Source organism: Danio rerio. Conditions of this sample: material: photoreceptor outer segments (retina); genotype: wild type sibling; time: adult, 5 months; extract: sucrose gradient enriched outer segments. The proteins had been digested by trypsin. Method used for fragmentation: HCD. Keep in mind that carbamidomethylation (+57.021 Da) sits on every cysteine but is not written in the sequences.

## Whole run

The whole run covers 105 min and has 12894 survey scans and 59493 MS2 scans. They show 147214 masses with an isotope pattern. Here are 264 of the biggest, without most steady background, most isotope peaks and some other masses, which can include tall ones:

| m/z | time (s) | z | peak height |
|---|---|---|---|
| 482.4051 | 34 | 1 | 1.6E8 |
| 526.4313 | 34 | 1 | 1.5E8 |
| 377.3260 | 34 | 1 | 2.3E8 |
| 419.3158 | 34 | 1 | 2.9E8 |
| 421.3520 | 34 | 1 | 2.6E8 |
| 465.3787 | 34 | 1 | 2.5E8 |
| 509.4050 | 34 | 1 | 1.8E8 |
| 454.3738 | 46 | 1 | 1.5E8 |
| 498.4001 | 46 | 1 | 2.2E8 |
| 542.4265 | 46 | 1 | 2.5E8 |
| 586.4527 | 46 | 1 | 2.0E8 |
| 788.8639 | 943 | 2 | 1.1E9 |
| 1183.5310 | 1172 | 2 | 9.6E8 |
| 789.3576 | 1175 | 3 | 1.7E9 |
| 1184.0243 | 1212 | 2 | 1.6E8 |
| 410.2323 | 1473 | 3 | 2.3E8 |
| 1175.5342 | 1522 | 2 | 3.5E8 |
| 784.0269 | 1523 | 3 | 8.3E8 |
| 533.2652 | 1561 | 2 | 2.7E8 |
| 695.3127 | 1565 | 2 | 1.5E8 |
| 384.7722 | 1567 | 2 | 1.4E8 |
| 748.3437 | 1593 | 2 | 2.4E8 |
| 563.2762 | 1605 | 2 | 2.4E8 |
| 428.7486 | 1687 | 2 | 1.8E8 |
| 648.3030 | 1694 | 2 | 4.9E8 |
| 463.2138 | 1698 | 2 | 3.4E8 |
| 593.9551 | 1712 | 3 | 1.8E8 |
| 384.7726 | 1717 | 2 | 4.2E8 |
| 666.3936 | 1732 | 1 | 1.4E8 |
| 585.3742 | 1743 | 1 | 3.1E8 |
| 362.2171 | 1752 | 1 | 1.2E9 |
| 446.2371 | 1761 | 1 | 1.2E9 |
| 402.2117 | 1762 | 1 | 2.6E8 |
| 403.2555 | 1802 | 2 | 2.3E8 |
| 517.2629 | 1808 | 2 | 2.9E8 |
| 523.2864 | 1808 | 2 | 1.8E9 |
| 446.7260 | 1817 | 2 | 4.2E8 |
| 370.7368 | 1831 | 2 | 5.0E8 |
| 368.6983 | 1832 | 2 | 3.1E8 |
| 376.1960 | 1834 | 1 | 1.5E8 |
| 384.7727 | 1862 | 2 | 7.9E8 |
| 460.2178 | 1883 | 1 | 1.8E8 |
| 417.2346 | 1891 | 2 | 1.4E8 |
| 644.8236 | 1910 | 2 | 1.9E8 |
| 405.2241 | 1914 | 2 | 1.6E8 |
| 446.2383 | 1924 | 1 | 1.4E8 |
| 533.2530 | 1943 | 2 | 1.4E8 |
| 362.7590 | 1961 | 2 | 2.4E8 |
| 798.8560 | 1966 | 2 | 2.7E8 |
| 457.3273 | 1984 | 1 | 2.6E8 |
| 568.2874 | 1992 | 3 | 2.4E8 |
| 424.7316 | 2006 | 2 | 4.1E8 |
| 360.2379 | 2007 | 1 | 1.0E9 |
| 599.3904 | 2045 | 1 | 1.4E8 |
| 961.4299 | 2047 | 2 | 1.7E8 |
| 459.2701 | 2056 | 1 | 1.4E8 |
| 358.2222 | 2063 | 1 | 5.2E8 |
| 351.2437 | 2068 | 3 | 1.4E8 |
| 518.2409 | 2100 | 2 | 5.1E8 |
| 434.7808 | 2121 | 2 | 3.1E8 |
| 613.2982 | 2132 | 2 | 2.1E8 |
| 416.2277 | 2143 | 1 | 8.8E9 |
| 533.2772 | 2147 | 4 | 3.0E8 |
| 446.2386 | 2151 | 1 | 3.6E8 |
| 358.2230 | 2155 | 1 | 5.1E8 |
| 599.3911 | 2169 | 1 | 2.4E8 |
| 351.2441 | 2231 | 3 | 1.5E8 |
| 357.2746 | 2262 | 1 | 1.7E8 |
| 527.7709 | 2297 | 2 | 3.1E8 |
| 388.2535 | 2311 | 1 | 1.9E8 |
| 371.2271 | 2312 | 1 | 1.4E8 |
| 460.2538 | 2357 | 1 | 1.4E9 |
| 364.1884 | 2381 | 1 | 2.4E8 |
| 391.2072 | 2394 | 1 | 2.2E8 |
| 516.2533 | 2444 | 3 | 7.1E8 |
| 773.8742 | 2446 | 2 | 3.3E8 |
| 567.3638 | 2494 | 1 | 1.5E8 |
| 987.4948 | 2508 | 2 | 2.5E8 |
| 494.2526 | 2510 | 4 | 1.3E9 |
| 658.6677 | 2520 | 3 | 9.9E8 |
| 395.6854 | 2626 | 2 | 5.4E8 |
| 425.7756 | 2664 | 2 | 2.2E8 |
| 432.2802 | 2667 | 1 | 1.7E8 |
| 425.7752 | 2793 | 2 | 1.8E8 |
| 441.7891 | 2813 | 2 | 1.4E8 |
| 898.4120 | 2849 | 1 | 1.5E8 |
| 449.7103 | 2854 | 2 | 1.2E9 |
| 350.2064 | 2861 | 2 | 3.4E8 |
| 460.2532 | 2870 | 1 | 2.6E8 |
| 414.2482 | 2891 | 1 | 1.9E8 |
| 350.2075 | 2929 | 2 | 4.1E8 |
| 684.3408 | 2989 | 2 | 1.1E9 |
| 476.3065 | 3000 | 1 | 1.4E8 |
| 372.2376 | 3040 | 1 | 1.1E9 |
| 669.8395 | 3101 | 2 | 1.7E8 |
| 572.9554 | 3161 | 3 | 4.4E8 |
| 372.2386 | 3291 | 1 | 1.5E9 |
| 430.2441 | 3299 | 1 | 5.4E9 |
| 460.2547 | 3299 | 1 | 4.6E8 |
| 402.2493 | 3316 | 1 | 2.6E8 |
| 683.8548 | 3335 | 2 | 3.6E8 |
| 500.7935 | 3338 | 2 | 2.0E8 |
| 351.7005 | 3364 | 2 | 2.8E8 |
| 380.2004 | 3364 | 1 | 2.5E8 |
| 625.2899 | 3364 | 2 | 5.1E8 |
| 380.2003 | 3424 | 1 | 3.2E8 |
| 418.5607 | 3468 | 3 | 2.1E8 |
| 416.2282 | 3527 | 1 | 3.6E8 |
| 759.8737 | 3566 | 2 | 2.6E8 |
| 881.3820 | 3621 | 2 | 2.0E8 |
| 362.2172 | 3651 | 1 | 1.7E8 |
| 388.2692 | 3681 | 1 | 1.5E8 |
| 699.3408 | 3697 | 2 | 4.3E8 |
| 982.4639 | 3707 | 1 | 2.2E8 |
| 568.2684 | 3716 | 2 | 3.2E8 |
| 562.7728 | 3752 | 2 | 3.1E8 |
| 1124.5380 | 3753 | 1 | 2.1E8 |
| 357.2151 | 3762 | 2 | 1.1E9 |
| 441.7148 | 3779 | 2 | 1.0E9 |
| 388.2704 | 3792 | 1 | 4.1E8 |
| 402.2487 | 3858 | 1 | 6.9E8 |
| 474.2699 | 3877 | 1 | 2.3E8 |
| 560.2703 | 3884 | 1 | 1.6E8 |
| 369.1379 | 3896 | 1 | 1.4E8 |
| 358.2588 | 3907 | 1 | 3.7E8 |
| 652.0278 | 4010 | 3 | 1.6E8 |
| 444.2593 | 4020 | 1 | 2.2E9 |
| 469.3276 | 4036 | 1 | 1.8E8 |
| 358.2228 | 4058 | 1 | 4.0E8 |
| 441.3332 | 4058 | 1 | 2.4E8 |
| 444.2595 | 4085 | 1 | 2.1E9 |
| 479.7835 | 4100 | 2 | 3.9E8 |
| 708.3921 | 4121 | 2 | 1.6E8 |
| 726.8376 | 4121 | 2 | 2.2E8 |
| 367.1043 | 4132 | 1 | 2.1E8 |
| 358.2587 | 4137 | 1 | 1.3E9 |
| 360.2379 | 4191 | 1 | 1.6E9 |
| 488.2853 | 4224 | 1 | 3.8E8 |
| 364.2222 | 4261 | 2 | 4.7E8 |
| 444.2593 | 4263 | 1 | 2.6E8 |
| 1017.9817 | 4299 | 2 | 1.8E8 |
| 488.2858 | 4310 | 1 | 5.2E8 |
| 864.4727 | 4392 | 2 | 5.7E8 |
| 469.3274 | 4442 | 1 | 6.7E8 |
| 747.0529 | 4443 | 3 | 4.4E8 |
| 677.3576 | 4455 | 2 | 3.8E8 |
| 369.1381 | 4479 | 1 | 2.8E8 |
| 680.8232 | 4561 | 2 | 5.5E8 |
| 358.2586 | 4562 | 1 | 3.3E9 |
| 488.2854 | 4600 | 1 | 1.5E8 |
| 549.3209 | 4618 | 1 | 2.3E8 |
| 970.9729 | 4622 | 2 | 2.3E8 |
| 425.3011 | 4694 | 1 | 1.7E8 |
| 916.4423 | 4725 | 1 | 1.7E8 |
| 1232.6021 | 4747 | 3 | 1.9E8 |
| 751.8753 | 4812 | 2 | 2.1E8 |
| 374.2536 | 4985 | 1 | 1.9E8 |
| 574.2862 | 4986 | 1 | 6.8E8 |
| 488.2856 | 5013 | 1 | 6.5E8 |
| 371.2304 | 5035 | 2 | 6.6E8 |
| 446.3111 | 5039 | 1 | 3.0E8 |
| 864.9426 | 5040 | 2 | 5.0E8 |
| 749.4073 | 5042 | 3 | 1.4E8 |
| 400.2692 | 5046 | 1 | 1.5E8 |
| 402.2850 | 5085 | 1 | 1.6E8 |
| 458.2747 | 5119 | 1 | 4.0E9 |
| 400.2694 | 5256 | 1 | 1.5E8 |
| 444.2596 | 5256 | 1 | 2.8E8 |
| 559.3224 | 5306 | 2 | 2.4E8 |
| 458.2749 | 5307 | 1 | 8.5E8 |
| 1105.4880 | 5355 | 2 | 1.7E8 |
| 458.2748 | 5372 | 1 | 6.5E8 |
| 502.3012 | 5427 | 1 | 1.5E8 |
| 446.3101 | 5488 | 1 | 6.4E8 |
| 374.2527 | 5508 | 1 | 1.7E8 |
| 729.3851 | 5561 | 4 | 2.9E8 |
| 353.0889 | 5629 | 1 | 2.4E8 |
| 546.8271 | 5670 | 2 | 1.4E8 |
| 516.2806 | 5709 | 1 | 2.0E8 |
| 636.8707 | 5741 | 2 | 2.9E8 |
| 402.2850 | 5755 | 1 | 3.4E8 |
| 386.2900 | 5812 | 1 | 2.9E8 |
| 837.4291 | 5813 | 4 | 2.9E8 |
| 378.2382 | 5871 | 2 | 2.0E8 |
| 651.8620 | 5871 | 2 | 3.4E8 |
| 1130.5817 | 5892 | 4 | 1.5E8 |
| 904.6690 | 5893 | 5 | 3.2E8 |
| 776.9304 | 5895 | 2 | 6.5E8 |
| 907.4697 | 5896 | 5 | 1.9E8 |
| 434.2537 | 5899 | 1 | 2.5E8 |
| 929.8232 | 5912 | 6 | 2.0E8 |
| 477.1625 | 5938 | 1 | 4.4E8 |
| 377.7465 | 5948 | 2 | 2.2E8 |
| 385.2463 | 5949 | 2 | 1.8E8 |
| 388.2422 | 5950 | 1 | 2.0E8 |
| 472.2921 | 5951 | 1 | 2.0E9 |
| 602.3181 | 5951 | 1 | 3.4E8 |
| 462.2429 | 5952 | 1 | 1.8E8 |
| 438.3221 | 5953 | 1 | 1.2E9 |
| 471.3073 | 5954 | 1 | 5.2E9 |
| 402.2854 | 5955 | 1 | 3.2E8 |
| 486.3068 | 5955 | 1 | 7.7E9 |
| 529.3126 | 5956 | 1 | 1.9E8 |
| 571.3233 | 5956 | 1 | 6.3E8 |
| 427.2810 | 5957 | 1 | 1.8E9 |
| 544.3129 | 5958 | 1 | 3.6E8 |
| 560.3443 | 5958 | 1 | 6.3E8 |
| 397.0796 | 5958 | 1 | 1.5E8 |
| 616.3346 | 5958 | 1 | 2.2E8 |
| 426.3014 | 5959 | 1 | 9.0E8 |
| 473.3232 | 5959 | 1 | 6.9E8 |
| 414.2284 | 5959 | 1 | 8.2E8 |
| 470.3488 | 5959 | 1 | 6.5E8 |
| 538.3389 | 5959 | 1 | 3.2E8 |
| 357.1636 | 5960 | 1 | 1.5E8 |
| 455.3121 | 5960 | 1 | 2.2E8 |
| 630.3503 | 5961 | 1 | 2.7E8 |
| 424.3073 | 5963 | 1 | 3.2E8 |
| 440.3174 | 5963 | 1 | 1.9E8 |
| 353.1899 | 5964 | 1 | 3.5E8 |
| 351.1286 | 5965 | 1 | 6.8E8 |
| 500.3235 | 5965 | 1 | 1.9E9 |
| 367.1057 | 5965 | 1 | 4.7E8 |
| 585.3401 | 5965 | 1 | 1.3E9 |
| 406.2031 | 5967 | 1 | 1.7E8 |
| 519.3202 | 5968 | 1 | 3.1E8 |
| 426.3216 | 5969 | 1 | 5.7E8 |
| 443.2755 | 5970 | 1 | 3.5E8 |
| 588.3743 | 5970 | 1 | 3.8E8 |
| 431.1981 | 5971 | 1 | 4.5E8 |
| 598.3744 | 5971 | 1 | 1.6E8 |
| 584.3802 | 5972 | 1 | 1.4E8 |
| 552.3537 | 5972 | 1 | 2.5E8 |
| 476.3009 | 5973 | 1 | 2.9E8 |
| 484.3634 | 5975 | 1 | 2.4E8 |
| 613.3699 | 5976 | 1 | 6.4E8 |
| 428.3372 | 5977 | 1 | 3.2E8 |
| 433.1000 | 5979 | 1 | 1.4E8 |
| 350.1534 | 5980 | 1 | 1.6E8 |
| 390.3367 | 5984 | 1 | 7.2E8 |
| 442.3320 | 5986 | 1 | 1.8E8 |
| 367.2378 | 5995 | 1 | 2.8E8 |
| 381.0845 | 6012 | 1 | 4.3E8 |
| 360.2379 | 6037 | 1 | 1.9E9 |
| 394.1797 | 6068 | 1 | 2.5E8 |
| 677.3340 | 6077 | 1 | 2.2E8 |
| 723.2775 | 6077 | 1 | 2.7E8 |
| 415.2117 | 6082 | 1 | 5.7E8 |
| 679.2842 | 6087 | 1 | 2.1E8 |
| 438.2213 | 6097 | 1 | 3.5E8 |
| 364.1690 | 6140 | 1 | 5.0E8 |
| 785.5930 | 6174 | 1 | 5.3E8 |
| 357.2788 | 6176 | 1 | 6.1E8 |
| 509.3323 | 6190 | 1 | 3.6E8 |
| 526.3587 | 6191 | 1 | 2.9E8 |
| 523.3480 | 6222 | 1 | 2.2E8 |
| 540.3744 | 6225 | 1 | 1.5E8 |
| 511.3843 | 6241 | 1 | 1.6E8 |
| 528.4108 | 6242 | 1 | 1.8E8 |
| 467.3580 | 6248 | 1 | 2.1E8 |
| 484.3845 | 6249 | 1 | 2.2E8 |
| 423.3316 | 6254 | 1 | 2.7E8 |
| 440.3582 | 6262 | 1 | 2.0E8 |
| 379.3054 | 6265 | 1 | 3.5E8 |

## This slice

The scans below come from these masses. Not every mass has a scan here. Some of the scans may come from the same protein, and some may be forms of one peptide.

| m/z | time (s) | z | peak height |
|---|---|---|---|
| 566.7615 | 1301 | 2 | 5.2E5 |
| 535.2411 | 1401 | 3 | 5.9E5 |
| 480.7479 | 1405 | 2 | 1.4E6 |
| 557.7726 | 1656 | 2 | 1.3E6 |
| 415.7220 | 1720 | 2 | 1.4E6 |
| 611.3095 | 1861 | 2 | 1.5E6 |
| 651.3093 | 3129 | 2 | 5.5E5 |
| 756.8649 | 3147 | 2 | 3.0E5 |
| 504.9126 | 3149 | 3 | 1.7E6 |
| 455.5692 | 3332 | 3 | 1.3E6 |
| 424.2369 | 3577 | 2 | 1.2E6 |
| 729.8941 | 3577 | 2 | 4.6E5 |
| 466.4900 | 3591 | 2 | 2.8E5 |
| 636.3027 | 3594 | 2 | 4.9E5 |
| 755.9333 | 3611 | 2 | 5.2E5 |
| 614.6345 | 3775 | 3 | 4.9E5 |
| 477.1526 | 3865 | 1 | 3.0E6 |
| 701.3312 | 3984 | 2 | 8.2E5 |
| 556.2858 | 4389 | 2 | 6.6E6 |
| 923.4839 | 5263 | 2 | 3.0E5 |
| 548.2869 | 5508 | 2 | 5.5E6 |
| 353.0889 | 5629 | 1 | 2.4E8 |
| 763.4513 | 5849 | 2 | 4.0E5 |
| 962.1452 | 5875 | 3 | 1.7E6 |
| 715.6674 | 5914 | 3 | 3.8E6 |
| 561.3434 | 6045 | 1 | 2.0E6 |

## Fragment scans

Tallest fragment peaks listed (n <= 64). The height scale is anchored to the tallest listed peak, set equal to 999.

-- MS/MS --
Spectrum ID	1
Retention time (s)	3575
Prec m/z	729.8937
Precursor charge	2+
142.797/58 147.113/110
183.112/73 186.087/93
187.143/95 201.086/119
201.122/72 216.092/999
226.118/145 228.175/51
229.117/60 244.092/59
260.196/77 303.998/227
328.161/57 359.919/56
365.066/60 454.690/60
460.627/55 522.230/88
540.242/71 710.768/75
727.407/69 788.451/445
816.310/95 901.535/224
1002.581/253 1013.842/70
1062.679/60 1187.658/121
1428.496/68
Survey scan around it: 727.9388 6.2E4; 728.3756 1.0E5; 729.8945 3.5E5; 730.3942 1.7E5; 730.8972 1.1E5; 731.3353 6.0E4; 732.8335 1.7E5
Proposed peptides: {"EAAGQTLGQTLEIK": "almost certain, 99%"}
From: Retinol dehydrogenase (zgc:109982, Q504A4)
Peak identities: 147.113 (y1 +K); 260.196 (y2 +I); 788.451 (y7); 901.535 (y8 +L); 1002.581 (y9 +T); 1187.658 (y11 +GQ); 201.086 (b2 +EA); 540.242 (b6-H2O); 328.161 (internal-AAGQ)

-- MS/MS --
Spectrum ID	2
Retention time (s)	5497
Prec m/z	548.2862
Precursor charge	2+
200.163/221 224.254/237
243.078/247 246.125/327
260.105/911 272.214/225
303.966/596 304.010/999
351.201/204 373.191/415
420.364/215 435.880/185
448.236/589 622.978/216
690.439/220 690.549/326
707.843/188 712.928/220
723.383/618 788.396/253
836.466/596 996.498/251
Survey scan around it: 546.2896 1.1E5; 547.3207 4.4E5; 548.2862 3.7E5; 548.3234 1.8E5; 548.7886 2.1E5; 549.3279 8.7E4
Proposed peptides: {"VCIMQLFGK": "almost certain, 98%"}
From: Red-sensitive opsin-1 (opn1lw1, Q9W6A7) (or a close relative)
Peak identities: 351.201 (y3 +FGK); 723.383 (y6 +MQL); 836.466 (y7 +I); 996.498 (y8 +C); 260.105 (b2 +VC); 373.191 (b3 +I)

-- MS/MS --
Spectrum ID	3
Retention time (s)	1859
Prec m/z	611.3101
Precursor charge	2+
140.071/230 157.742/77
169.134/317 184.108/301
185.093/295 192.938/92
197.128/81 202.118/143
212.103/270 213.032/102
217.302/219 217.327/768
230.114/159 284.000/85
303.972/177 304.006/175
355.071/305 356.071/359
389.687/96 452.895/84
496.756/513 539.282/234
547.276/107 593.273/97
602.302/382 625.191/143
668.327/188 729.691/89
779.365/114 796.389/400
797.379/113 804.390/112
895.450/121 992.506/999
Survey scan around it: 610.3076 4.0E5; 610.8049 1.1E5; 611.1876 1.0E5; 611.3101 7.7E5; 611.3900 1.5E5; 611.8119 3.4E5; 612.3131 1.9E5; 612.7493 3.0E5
Proposed peptides: {"QTPVQESGFTK": "almost certain, 99%"}
From: Drebrin (dbn1, A0A8M3ALR8)
Peak identities: 539.282 (y5); 668.327 (y6 +E); 796.389 (y7 +Q); 895.450 (y8 +V); 992.506 (y9 +P); 496.756 (y9++); 547.276 (y10++ +T); 230.114 (b2 +QT); 779.365 (y7-NH3); 389.687 (y7-H2O++); 212.103 (b2-H2O); 202.118 (a2); 602.302 (p-H2O++); 169.134 (internal-PV-CO); 197.128 (internal-PV)

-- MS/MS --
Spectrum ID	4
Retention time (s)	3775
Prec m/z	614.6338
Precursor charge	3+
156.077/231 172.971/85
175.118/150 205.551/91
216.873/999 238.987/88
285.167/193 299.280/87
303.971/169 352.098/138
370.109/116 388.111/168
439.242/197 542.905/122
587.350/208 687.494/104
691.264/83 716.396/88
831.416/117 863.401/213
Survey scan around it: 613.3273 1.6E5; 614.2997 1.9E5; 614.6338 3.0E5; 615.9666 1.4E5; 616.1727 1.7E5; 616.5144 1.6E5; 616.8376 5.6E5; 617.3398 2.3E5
Proposed peptides: {"RQPGPPDDFDEGILER isolated at M+1": "highly likely, 90%"}
From: Drebrin (dbn1, A0A8M3ALR8)
Peak identities: 175.118 (y1 +R); 587.350 (y5); 716.396 (y6 +E); 831.416 (y7 +D); 285.167 (b2 +RQ); 439.242 (b4 +PG); 863.401 (b8)

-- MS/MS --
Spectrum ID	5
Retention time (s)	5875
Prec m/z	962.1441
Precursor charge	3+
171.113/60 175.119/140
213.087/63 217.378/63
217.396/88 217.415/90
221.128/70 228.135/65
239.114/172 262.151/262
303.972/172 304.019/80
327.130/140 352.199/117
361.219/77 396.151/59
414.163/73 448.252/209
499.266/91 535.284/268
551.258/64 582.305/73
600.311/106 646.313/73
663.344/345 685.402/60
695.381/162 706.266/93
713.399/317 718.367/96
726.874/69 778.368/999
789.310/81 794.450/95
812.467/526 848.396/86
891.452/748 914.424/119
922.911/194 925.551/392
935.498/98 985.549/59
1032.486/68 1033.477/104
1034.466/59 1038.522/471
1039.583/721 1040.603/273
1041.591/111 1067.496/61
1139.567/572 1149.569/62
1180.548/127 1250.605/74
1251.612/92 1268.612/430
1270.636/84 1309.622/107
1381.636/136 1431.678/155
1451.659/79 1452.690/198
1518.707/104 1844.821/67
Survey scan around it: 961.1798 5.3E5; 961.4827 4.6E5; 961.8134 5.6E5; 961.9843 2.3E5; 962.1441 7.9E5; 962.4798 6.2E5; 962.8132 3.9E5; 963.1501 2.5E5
Proposed peptides: {"THLFTLVLNPDNSYETFIDQSSVSR isolated at M+1": "almost certain, 99%"}
From: Calmegin (clgn, Q08BY9)
Peak identities: 175.119 (y1 +R); 262.151 (y2 +S); 361.219 (y3 +V); 448.252 (y4 +S); 535.284 (y5 +S); 663.344 (y6 +Q); 778.368 (y7 +D); 891.452 (y8 +I); 1038.522 (y9 +F); 1139.567 (y10 +T); 1268.612 (y11 +E); 1431.678 (y12 +Y); 1518.707 (y13 +S); 1844.821 (y16 +PDN); 922.911 (y16++); 239.114 (b2 +TH); 352.199 (b3 +L); 499.266 (b4 +F); 600.311 (b5 +T); 713.399 (b6 +L); 812.467 (b7 +V); 925.551 (b8 +L); 726.874 (b13++); 646.313 (y6-NH3); 1250.605 (y11-H2O); 582.305 (b5-H2O); 695.381 (b6-H2O); 794.450 (b7-H2O); 718.367 (b13-NH3++); 685.402 (a6); 213.087 (internal-PD); 228.135 (internal-LN); 327.130 (internal-NPD); 414.163 (internal-PDNS); 706.266 (internal-PDNSYE); 1251.612 (y11-H2O iso1)

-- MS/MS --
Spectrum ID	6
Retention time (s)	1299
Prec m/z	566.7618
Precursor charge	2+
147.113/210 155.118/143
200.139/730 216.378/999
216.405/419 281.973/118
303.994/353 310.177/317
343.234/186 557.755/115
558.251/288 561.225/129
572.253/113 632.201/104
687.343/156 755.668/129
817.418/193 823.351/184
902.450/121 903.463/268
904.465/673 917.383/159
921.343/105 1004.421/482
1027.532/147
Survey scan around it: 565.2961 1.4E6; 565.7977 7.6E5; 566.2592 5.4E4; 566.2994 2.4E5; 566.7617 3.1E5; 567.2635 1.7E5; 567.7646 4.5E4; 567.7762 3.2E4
Proposed peptides: {"KSDDDYVYK": "almost certain, 99%"}
From: Calmegin (clgn, Q08BY9)
Peak identities: 147.113 (y1 +K); 310.177 (y2 +Y); 687.343 (y5 +DYV); 917.383 (y7 +DD); 1004.421 (y8 +S); 561.225 (b5); 823.351 (b7 +YV); 557.755 (p-H2O++); 558.251 (p-NH3++)

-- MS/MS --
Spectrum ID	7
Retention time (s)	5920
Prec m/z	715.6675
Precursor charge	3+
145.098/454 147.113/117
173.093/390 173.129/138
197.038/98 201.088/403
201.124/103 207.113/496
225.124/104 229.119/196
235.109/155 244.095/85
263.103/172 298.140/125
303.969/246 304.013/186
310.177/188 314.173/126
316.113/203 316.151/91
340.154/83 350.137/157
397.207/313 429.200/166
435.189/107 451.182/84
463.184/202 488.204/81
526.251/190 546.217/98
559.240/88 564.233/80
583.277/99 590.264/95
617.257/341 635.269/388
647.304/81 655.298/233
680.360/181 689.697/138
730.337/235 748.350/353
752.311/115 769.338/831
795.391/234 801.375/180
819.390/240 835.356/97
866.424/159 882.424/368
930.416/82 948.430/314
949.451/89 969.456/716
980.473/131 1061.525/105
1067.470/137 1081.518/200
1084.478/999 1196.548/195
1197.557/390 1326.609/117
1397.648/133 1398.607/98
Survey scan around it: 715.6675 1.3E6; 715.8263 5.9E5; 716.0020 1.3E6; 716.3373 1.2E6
Proposed peptides: {"TAFDEAIAELDSLNEESYK": "almost certain, 99%"}
From: Tyrosine 3-monooxygenase/tryptophan 5-monooxygenase activation protein, beta polypeptide like (ywhabl, Q6PC82)
Peak identities: 147.113 (y1 +K); 310.177 (y2 +Y); 397.207 (y3 +S); 526.251 (y4 +E); 655.298 (y5 +E); 769.338 (y6 +N); 882.424 (y7 +L); 969.456 (y8 +S); 1084.478 (y9 +D); 1197.557 (y10 +L); 1326.609 (y11 +E); 1397.648 (y12 +A); 173.093 (b2 +TA); 435.189 (b4 +FD); 564.233 (b5 +E); 635.269 (b6 +A); 748.350 (b7 +I); 819.390 (b8 +A); 948.430 (b9 +E); 1061.525 (b10 +L); 752.311 (y6-NH3); 546.217 (b5-H2O); 617.257 (b6-H2O); 730.337 (b7-H2O); 801.375 (b8-H2O); 930.416 (b9-H2O); 145.098 (a2); 173.129 (internal-SL-CO); 201.088 (internal-EA); 201.124 (internal-SL); 229.119 (internal-LD); 244.095 (internal-NE); 263.103 (internal-FD); 298.140 (internal-LDS-H2O); 314.173 (internal-EAI); 316.113 (internal-DEA); 316.151 (internal-LDS); 429.200 (internal-DEAI); 463.184 (internal-AFDE)
Looks chimeric with: SFDTNADGTLDFK/2 at m/z 715.83, with 235.109 (b2); 350.137 (b3); 451.182 (b4); 680.360 (y6); 795.391 (y7); 866.424 (y8); 980.473 (y9); 1081.518 (y10); 1196.548 (y11)

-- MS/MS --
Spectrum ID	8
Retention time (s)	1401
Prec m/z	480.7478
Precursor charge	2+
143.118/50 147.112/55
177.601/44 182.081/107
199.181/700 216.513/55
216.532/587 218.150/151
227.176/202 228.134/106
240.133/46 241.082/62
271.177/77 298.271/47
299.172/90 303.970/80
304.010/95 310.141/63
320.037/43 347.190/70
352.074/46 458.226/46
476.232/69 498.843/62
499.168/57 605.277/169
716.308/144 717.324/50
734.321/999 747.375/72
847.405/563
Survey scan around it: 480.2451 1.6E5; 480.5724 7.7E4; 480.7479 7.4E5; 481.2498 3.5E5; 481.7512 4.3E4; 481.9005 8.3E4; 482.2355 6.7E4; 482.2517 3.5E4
Proposed peptides: {"ILEEEEAK": "almost certain, 99%"}
From: Drebrin (dbn1, A0A8M3ALR8)
Peak identities: 147.112 (y1 +K); 218.150 (y2 +A); 347.190 (y3 +E); 476.232 (y4 +E); 605.277 (y5 +E); 734.321 (y6 +E); 847.405 (y7 +L); 227.176 (b2 +IL); 458.226 (y4-H2O); 716.308 (y6-H2O); 199.181 (a2)

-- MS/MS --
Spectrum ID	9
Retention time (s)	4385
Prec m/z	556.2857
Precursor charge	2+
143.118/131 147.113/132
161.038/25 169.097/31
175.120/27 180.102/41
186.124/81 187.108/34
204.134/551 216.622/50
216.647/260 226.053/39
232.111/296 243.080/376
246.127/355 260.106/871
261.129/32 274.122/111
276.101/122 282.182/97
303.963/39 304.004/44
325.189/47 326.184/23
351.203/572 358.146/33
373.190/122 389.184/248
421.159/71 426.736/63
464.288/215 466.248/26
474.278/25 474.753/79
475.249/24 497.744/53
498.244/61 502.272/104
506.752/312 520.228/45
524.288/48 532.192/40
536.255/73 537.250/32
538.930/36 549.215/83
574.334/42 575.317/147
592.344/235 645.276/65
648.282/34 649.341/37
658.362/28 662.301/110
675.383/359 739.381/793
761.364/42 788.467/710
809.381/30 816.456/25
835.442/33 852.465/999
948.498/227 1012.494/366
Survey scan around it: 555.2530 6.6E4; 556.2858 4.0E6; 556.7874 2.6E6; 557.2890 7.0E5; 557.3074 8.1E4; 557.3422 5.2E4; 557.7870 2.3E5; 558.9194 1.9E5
Relative to scan 2, the neutral mass is about 16.00 Da heavier. Recurring here: scan 2's b2, b3 and y3. Moved by the same mass: that scan's y6 to 739.381, y7 to 852.465, y8 to 1012.494.
Proposed peptides: {"VCIM[Oxidation]QLFGK": "almost certain, 99%"}
From: Red-sensitive opsin-1 (opn1lw1, Q9W6A7) (or a close relative)
Peak identities: 147.113 (y1 +K); 204.134 (y2 +G); 351.203 (y3 +F); 464.288 (y4 +L); 592.344 (y5 +Q); 739.381 (y6 +M[Oxidation]); 852.465 (y7 +I); 426.736 (y7++); 1012.494 (y8 +C); 506.752 (y8++); 260.106 (b2 +VC); 373.190 (b3 +I); 520.228 (b4 +M[Oxidation]); 648.282 (b5 +Q); 761.364 (b6 +L); 186.124 (y2-H2O); 187.108 (y2-NH3); 575.317 (y5-NH3); 675.383 (y6-CH4SO); 788.467 (y7-CH4SO); 835.442 (y7-NH3); 948.498 (y8-CH4SO); 474.753 (y8-CH4SO++); 498.244 (y8-NH3++); 232.111 (a2); 524.288 (p-CH4SO++); 246.127 (internal-CI-CO); 261.129 (internal-IM[Oxidation]); 274.122 (internal-CI); 276.101 (internal-M[Oxidation]Q); 389.184 (internal-IM[Oxidation]Q); 421.159 (internal-CIM[Oxidation]); 502.272 (internal-IM[Oxidation]QL); 536.255 (internal-M[Oxidation]QLF); 549.215 (internal-CIM[Oxidation]Q)

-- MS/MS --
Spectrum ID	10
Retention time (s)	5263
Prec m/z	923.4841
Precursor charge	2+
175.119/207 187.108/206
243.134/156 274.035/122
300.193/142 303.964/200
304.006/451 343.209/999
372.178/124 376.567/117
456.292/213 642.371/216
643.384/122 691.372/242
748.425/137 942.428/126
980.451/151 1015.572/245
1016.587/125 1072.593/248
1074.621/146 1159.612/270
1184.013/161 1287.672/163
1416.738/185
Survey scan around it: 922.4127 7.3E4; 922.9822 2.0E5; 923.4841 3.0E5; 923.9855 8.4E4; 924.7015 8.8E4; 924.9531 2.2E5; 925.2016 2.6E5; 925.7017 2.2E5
Proposed peptides: {"SVIEEQSGPYIWIPAR isolated at M+1": "almost certain, 99%"}
From: Disks large homolog 4 (dlg4, Q6R005)
Peak identities: 175.119 (y1 +R); 343.209 (y3 +PA); 456.292 (y4 +I); 642.371 (y5 +W); 1015.572 (y8 +PYI); 1072.593 (y9 +G); 1159.612 (y10 +S); 1287.672 (y11 +Q); 1416.738 (y12 +E); 187.108 (b2 +SV); 300.193 (b3 +I); 243.134 (internal-IE); 372.178 (internal-IEE)

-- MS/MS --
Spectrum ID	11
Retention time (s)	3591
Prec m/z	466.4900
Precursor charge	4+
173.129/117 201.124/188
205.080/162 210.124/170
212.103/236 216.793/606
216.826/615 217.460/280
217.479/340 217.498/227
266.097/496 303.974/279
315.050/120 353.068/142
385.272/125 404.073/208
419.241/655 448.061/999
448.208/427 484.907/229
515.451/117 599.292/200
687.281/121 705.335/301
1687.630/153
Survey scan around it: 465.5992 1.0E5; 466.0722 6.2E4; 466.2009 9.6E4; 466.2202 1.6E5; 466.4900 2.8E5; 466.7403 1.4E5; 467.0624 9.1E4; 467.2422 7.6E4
Proposed peptides: {"KIPNPDHFEDLHPFR isolated at M+1": "about even, 60%", "another sequence or form": "about even, 40%"}
From: Calmegin (clgn, Q08BY9), if the peptide is right
Peak identities: 419.241 (y3 +PFR); 210.124 (y3++); 599.292 (y9++); 705.335 (y11++ +PD)

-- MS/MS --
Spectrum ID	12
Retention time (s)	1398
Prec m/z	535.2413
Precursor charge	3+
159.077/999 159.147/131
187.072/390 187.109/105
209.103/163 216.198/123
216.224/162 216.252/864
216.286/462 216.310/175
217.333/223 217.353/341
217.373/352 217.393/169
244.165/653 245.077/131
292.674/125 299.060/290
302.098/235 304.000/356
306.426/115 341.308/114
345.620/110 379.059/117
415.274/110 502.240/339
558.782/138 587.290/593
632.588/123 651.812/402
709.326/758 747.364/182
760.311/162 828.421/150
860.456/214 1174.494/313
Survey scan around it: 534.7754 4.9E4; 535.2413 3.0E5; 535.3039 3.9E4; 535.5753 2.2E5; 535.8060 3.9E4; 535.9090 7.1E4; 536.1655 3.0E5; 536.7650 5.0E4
Proposed peptides: {"DADEGLESREEEPK": "almost certain, 99%"}
From: Calmegin (clgn, Q08BY9)
Peak identities: 244.165 (y2 +PK); 187.109 (y3++ +E); 502.240 (y8++); 558.782 (y9++ +L); 587.290 (y10++ +G); 651.812 (y11++ +E); 709.326 (y12++ +D); 187.072 (b2 +DA); 302.098 (b3 +D); 159.077 (a2); 245.077 (internal-DE)

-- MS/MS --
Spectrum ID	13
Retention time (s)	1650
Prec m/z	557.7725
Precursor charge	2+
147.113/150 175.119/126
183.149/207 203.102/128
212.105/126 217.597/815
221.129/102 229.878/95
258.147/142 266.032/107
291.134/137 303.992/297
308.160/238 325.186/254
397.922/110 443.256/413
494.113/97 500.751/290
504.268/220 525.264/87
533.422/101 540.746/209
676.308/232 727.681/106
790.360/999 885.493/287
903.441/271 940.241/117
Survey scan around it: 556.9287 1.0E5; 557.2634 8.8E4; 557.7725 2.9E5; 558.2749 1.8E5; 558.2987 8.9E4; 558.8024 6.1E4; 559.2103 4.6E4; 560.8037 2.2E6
Proposed peptides: {"NPLNGDVEEK": "almost certain, 99%"}
From: Calmegin (clgn, Q08BY9)
Peak identities: 147.113 (y1 +K); 504.268 (y4 +VEE); 676.308 (y6 +GD); 790.360 (y7 +N); 903.441 (y8 +L); 500.751 (y9++ +P); 212.105 (b2 +NP); 325.186 (b3 +L); 258.147 (y2-H2O); 308.160 (b3-NH3)

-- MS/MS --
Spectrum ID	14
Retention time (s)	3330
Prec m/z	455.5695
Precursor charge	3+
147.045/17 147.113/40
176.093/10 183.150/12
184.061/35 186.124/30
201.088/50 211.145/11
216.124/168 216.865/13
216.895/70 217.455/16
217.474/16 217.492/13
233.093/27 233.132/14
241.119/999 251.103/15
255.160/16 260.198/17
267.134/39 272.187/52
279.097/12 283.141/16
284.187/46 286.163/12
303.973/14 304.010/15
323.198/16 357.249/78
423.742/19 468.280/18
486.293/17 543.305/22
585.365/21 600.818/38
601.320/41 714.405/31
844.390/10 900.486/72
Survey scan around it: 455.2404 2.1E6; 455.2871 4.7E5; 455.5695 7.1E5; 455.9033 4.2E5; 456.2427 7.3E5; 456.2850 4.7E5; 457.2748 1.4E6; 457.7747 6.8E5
Proposed peptides: {"YDGKWEVEPLK isolated at M+1": "almost certain, 99%"}
From: Calmegin (clgn, Q08BY9)
Peak identities: 147.113 (y1 +K); 260.198 (y2 +L); 357.249 (y3 +P); 486.293 (y4 +E); 585.365 (y5 +V); 714.405 (y6 +E); 900.486 (y7 +W); 543.305 (y9++ +GK); 600.818 (y10++ +D); 279.097 (b2 +YD); 468.280 (y4-H2O); 251.103 (a2); 601.320 (y10++ iso1)

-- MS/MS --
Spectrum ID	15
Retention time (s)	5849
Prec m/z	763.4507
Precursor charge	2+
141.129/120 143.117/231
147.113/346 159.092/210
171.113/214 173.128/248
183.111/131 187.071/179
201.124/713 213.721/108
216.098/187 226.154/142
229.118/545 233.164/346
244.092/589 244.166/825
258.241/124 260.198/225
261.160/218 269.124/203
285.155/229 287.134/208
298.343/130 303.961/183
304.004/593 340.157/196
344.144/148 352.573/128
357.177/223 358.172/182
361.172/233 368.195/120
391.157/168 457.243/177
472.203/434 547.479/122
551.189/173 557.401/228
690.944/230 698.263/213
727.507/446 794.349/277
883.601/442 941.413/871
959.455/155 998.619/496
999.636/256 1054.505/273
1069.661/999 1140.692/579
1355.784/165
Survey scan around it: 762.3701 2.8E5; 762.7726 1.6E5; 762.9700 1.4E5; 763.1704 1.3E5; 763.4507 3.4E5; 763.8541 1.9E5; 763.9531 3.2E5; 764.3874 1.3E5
Proposed peptides: {"VANTAADGVGIIALLK": "almost certain, 99%"}
From: ADP-sugar pyrophosphatase (nudt5, Q6IQ66)
Peak identities: 147.113 (y1 +K); 260.198 (y2 +L); 557.401 (y5 +IAL); 727.507 (y7 +GI); 883.601 (y9 +GV); 998.619 (y10 +D); 1069.661 (y11 +A); 1140.692 (y12 +A); 1355.784 (y14 +NT); 171.113 (b2 +VA); 285.155 (b3 +N); 457.243 (b5 +TA); 368.195 (b4-H2O); 143.117 (a2); 244.092 (internal-ADG); 269.124 (internal-ANT-H2O); 287.134 (internal-ANT); 358.172 (internal-ANTA)

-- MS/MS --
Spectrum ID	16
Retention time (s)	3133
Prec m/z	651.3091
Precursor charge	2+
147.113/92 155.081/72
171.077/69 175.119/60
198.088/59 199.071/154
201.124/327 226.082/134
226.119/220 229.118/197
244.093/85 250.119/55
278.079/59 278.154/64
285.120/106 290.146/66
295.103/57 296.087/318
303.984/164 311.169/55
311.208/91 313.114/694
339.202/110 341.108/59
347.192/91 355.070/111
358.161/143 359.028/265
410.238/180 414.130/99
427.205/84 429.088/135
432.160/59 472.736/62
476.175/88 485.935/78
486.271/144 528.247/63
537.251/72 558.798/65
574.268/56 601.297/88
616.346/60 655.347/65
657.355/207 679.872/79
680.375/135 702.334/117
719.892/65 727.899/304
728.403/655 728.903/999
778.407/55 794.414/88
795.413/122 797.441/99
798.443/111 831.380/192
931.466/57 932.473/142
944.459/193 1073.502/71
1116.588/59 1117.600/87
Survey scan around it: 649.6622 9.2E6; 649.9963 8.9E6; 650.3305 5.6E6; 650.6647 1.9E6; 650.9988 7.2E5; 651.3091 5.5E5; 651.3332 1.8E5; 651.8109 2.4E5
Proposed peptides: {"DLELEQFHDR": "almost certain, 99%"}
From: Calmegin (clgn, Q08BY9)
Peak identities: 175.119 (y1 +R); 290.146 (y2 +D); 427.205 (y3 +H); 574.268 (y4 +F); 702.334 (y5 +Q); 831.380 (y6 +E); 944.459 (y7 +L); 472.736 (y7++); 1073.502 (y8 +E); 537.251 (y8++); 229.118 (b2 +DL); 358.161 (b3 +E); 528.247 (y8-H2O++); 201.124 (a2)

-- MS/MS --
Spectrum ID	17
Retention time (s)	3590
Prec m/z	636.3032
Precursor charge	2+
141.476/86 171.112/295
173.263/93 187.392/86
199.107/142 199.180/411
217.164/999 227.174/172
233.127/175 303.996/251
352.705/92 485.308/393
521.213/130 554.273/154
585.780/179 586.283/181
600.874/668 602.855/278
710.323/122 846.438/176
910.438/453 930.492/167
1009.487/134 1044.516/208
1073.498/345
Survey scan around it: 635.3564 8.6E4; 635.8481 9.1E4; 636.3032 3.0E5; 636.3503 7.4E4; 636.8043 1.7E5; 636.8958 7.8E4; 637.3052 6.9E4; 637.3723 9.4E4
Proposed peptides: {"TPYSIM[Oxidation]FGPDK": "highly likely, 90%"}
From: Calmegin (clgn, Q08BY9)
Peak identities: 710.323 (y6); 910.438 (y8 +SI); 1073.498 (y9 +Y); 585.780 (y10++ +P); 199.107 (b2 +TP); 846.438 (y8-CH4SO); 171.112 (a2); 586.283 (y10++ iso1)

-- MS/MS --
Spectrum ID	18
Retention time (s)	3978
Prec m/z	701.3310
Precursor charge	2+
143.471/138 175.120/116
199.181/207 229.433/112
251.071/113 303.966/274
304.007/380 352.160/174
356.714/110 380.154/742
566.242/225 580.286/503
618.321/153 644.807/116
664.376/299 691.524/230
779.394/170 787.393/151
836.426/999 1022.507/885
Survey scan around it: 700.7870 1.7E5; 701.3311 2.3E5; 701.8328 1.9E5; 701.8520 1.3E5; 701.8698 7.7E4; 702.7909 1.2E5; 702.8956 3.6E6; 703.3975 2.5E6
Proposed peptides: {"[Acetyl]-AEHWGDAIYAAR": "almost certain, 99%"}
From: Red-sensitive opsin-1 (opn1lw1, Q9W6A7)
Peak identities: 175.120 (y1 +R); 664.376 (y6); 779.394 (y7 +D); 836.426 (y8 +G); 1022.507 (y9 +W); 580.286 (y10++ +H); 644.807 (y11++ +E); 380.154 (b3 +[Acetyl]-AEH); 566.242 (b4 +W); 352.160 (a3)

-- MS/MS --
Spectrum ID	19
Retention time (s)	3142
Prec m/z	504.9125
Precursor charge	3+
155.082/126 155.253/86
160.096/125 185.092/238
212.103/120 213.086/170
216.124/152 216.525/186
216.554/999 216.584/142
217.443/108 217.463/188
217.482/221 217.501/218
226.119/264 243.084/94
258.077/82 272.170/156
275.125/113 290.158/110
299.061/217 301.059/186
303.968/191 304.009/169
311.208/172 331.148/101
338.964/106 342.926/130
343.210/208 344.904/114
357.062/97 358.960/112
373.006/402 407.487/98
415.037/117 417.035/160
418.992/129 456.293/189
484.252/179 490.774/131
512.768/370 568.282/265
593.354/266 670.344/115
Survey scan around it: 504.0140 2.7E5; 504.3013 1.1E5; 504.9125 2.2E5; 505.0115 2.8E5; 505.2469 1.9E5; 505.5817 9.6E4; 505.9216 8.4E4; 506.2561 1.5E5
Proposed peptides: {"DPFEGPNYHIAPR": "almost certain, 99%"}
From: Red-sensitive opsin-1 (opn1lw1, Q9W6A7) (or a close relative)
Peak identities: 272.170 (y2 +PR); 343.210 (y3 +A); 456.293 (y4 +I); 593.354 (y5 +H); 484.252 (y8++ +PNY); 512.768 (y9++ +G); 213.086 (b2 +DP); 568.282 (y10-H2O++); 185.092 (a2)

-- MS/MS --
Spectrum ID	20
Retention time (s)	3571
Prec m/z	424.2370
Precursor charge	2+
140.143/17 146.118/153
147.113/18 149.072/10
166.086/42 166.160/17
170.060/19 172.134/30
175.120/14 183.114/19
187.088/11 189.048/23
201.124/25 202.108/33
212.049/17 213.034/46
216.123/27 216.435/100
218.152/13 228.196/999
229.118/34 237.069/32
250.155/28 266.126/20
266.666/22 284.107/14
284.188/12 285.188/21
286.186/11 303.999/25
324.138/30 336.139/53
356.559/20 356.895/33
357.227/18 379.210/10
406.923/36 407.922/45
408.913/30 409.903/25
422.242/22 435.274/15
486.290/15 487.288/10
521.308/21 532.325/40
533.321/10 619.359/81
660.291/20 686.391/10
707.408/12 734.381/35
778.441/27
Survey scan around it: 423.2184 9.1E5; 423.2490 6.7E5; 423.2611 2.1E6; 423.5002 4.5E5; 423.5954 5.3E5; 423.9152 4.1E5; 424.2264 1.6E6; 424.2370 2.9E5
Proposed peptides: {"LDSPFLR": "more likely than not, 80%", "another sequence or form": "less likely, 20%"}
From: Drebrin (dbn1, A0A8M3ALR8), if the peptide is right
Peak identities: 175.120 (y1 +R); 435.274 (y3 +FL); 532.325 (y4 +P); 266.666 (y4++); 619.359 (y5 +S); 734.381 (y6 +D); 229.118 (b2 +LD); 201.124 (a2)

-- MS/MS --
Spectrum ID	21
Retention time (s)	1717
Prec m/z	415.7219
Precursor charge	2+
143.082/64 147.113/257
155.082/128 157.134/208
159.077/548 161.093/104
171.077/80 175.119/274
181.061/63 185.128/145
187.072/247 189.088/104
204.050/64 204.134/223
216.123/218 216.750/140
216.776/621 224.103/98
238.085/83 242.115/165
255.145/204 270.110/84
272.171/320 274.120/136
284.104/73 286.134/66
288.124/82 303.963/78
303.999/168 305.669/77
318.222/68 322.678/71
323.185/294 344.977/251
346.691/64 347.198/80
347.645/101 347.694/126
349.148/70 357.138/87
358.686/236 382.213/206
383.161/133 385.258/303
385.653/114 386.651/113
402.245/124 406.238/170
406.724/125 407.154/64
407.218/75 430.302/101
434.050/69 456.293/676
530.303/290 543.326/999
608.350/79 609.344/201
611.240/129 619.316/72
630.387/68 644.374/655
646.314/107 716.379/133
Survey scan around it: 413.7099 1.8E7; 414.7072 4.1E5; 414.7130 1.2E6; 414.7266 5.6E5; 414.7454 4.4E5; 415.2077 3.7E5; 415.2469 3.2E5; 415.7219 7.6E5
Proposed peptides: {"DATSALPR": "almost certain, 99%"}
From: Drebrin (dbn1, A0A8M3ALR8)
Peak identities: 175.119 (y1 +R); 272.171 (y2 +P); 385.258 (y3 +L); 456.293 (y4 +A); 543.326 (y5 +S); 644.374 (y6 +T); 187.072 (b2 +DA); 255.145 (y2-NH3); 270.110 (b3-H2O); 357.138 (b4-H2O); 159.077 (a2)

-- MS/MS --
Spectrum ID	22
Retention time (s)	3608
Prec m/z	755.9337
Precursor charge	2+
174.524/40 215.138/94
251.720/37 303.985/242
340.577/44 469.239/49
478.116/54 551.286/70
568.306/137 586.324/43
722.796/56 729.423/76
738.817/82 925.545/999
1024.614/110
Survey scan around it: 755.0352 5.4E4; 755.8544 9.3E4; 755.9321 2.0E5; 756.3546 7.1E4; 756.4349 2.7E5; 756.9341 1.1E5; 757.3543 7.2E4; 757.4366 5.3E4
Proposed peptides: {"LTNGTVPVASPVLSR": "highly likely, 90%"}
From: Drebrin (dbn1, A0A8M3ALR8)
Peak identities: 729.423 (y7); 925.545 (y9 +PV); 1024.614 (y10 +V); 215.138 (b2 +LT); 586.324 (b6); 469.239 (b5-H2O); 568.306 (b6-H2O)

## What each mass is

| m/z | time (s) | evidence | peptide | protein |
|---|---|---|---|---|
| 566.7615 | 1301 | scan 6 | KSDDDYVYK | clgn |
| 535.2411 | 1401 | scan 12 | DADEGLESREEEPK | clgn |
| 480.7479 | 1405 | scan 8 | ILEEEEAK | dbn1 |
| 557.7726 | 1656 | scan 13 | NPLNGDVEEK | clgn |
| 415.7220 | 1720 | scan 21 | DATSALPR | dbn1 |
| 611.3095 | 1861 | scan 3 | QTPVQESGFTK | dbn1 |
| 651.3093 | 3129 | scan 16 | DLELEQFHDR | clgn |
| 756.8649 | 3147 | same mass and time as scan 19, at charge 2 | DPFEGPNYHIAPR | opn1lw1 (or a close relative) |
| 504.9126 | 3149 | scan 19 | DPFEGPNYHIAPR | opn1lw1 (or a close relative) |
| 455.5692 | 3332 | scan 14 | YDGKWEVEPLK isolated at M+1 | clgn |
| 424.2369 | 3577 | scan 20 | LDSPFLR (uncertain) | dbn1, if the peptide is right |
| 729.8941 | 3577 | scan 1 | EAAGQTLGQTLEIK | Retinol dehydrogenase (Q504A4) |
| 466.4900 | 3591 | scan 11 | KIPNPDHFEDLHPFR isolated at M+1 (uncertain) | clgn, if the peptide is right |
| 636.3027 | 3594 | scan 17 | TPYSIM[Oxidation]FGPDK | clgn |
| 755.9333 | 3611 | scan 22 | LTNGTVPVASPVLSR | dbn1 |
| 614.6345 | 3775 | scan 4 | RQPGPPDDFDEGILER isolated at M+1 | dbn1 |
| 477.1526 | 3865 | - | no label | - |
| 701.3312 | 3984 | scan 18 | [Acetyl]-AEHWGDAIYAAR | opn1lw1 |
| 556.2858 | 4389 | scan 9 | VCIM[Oxidation]QLFGK | opn1lw1 (or a close relative) |
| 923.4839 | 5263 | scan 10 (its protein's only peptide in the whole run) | SVIEEQSGPYIWIPAR isolated at M+1 | dlg4 (rests on one peptide) |
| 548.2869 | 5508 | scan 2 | VCIMQLFGK | opn1lw1 (or a close relative) |
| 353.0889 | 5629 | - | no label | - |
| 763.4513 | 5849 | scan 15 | VANTAADGVGIIALLK | nudt5 |
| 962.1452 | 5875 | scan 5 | THLFTLVLNPDNSYETFIDQSSVSR isolated at M+1 | clgn |
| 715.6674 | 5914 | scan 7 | TAFDEAIAELDSLNEESYK | ywhabl |
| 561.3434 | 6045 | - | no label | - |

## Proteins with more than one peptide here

- Scans 2, 9, 18 and 19: 3 peptides of Red-sensitive opsin-1 (opn1lw1, Q9W6A7). These scans cover residues 2-13, 35-47 and 328-336 of its 357 residues. 2 of the peptides could also come from a close relative.
- Scans 3, 4, 8, 21 and 22: 5 peptides of Drebrin (dbn1, A0A8M3ALR8). These scans cover residues 71-78, 137-151, 243-250, 345-360 and 393-403 of its 588 residues. Scan 20 may belong here too.
- Scans 5, 6, 12, 13, 14, 16 and 17: 7 peptides of Calmegin (clgn, Q08BY9). These scans cover residues 101-111, 174-194, 209-218, 236-260, 507-515 and 607-620 of its 630 residues. Scan 11 may belong here too.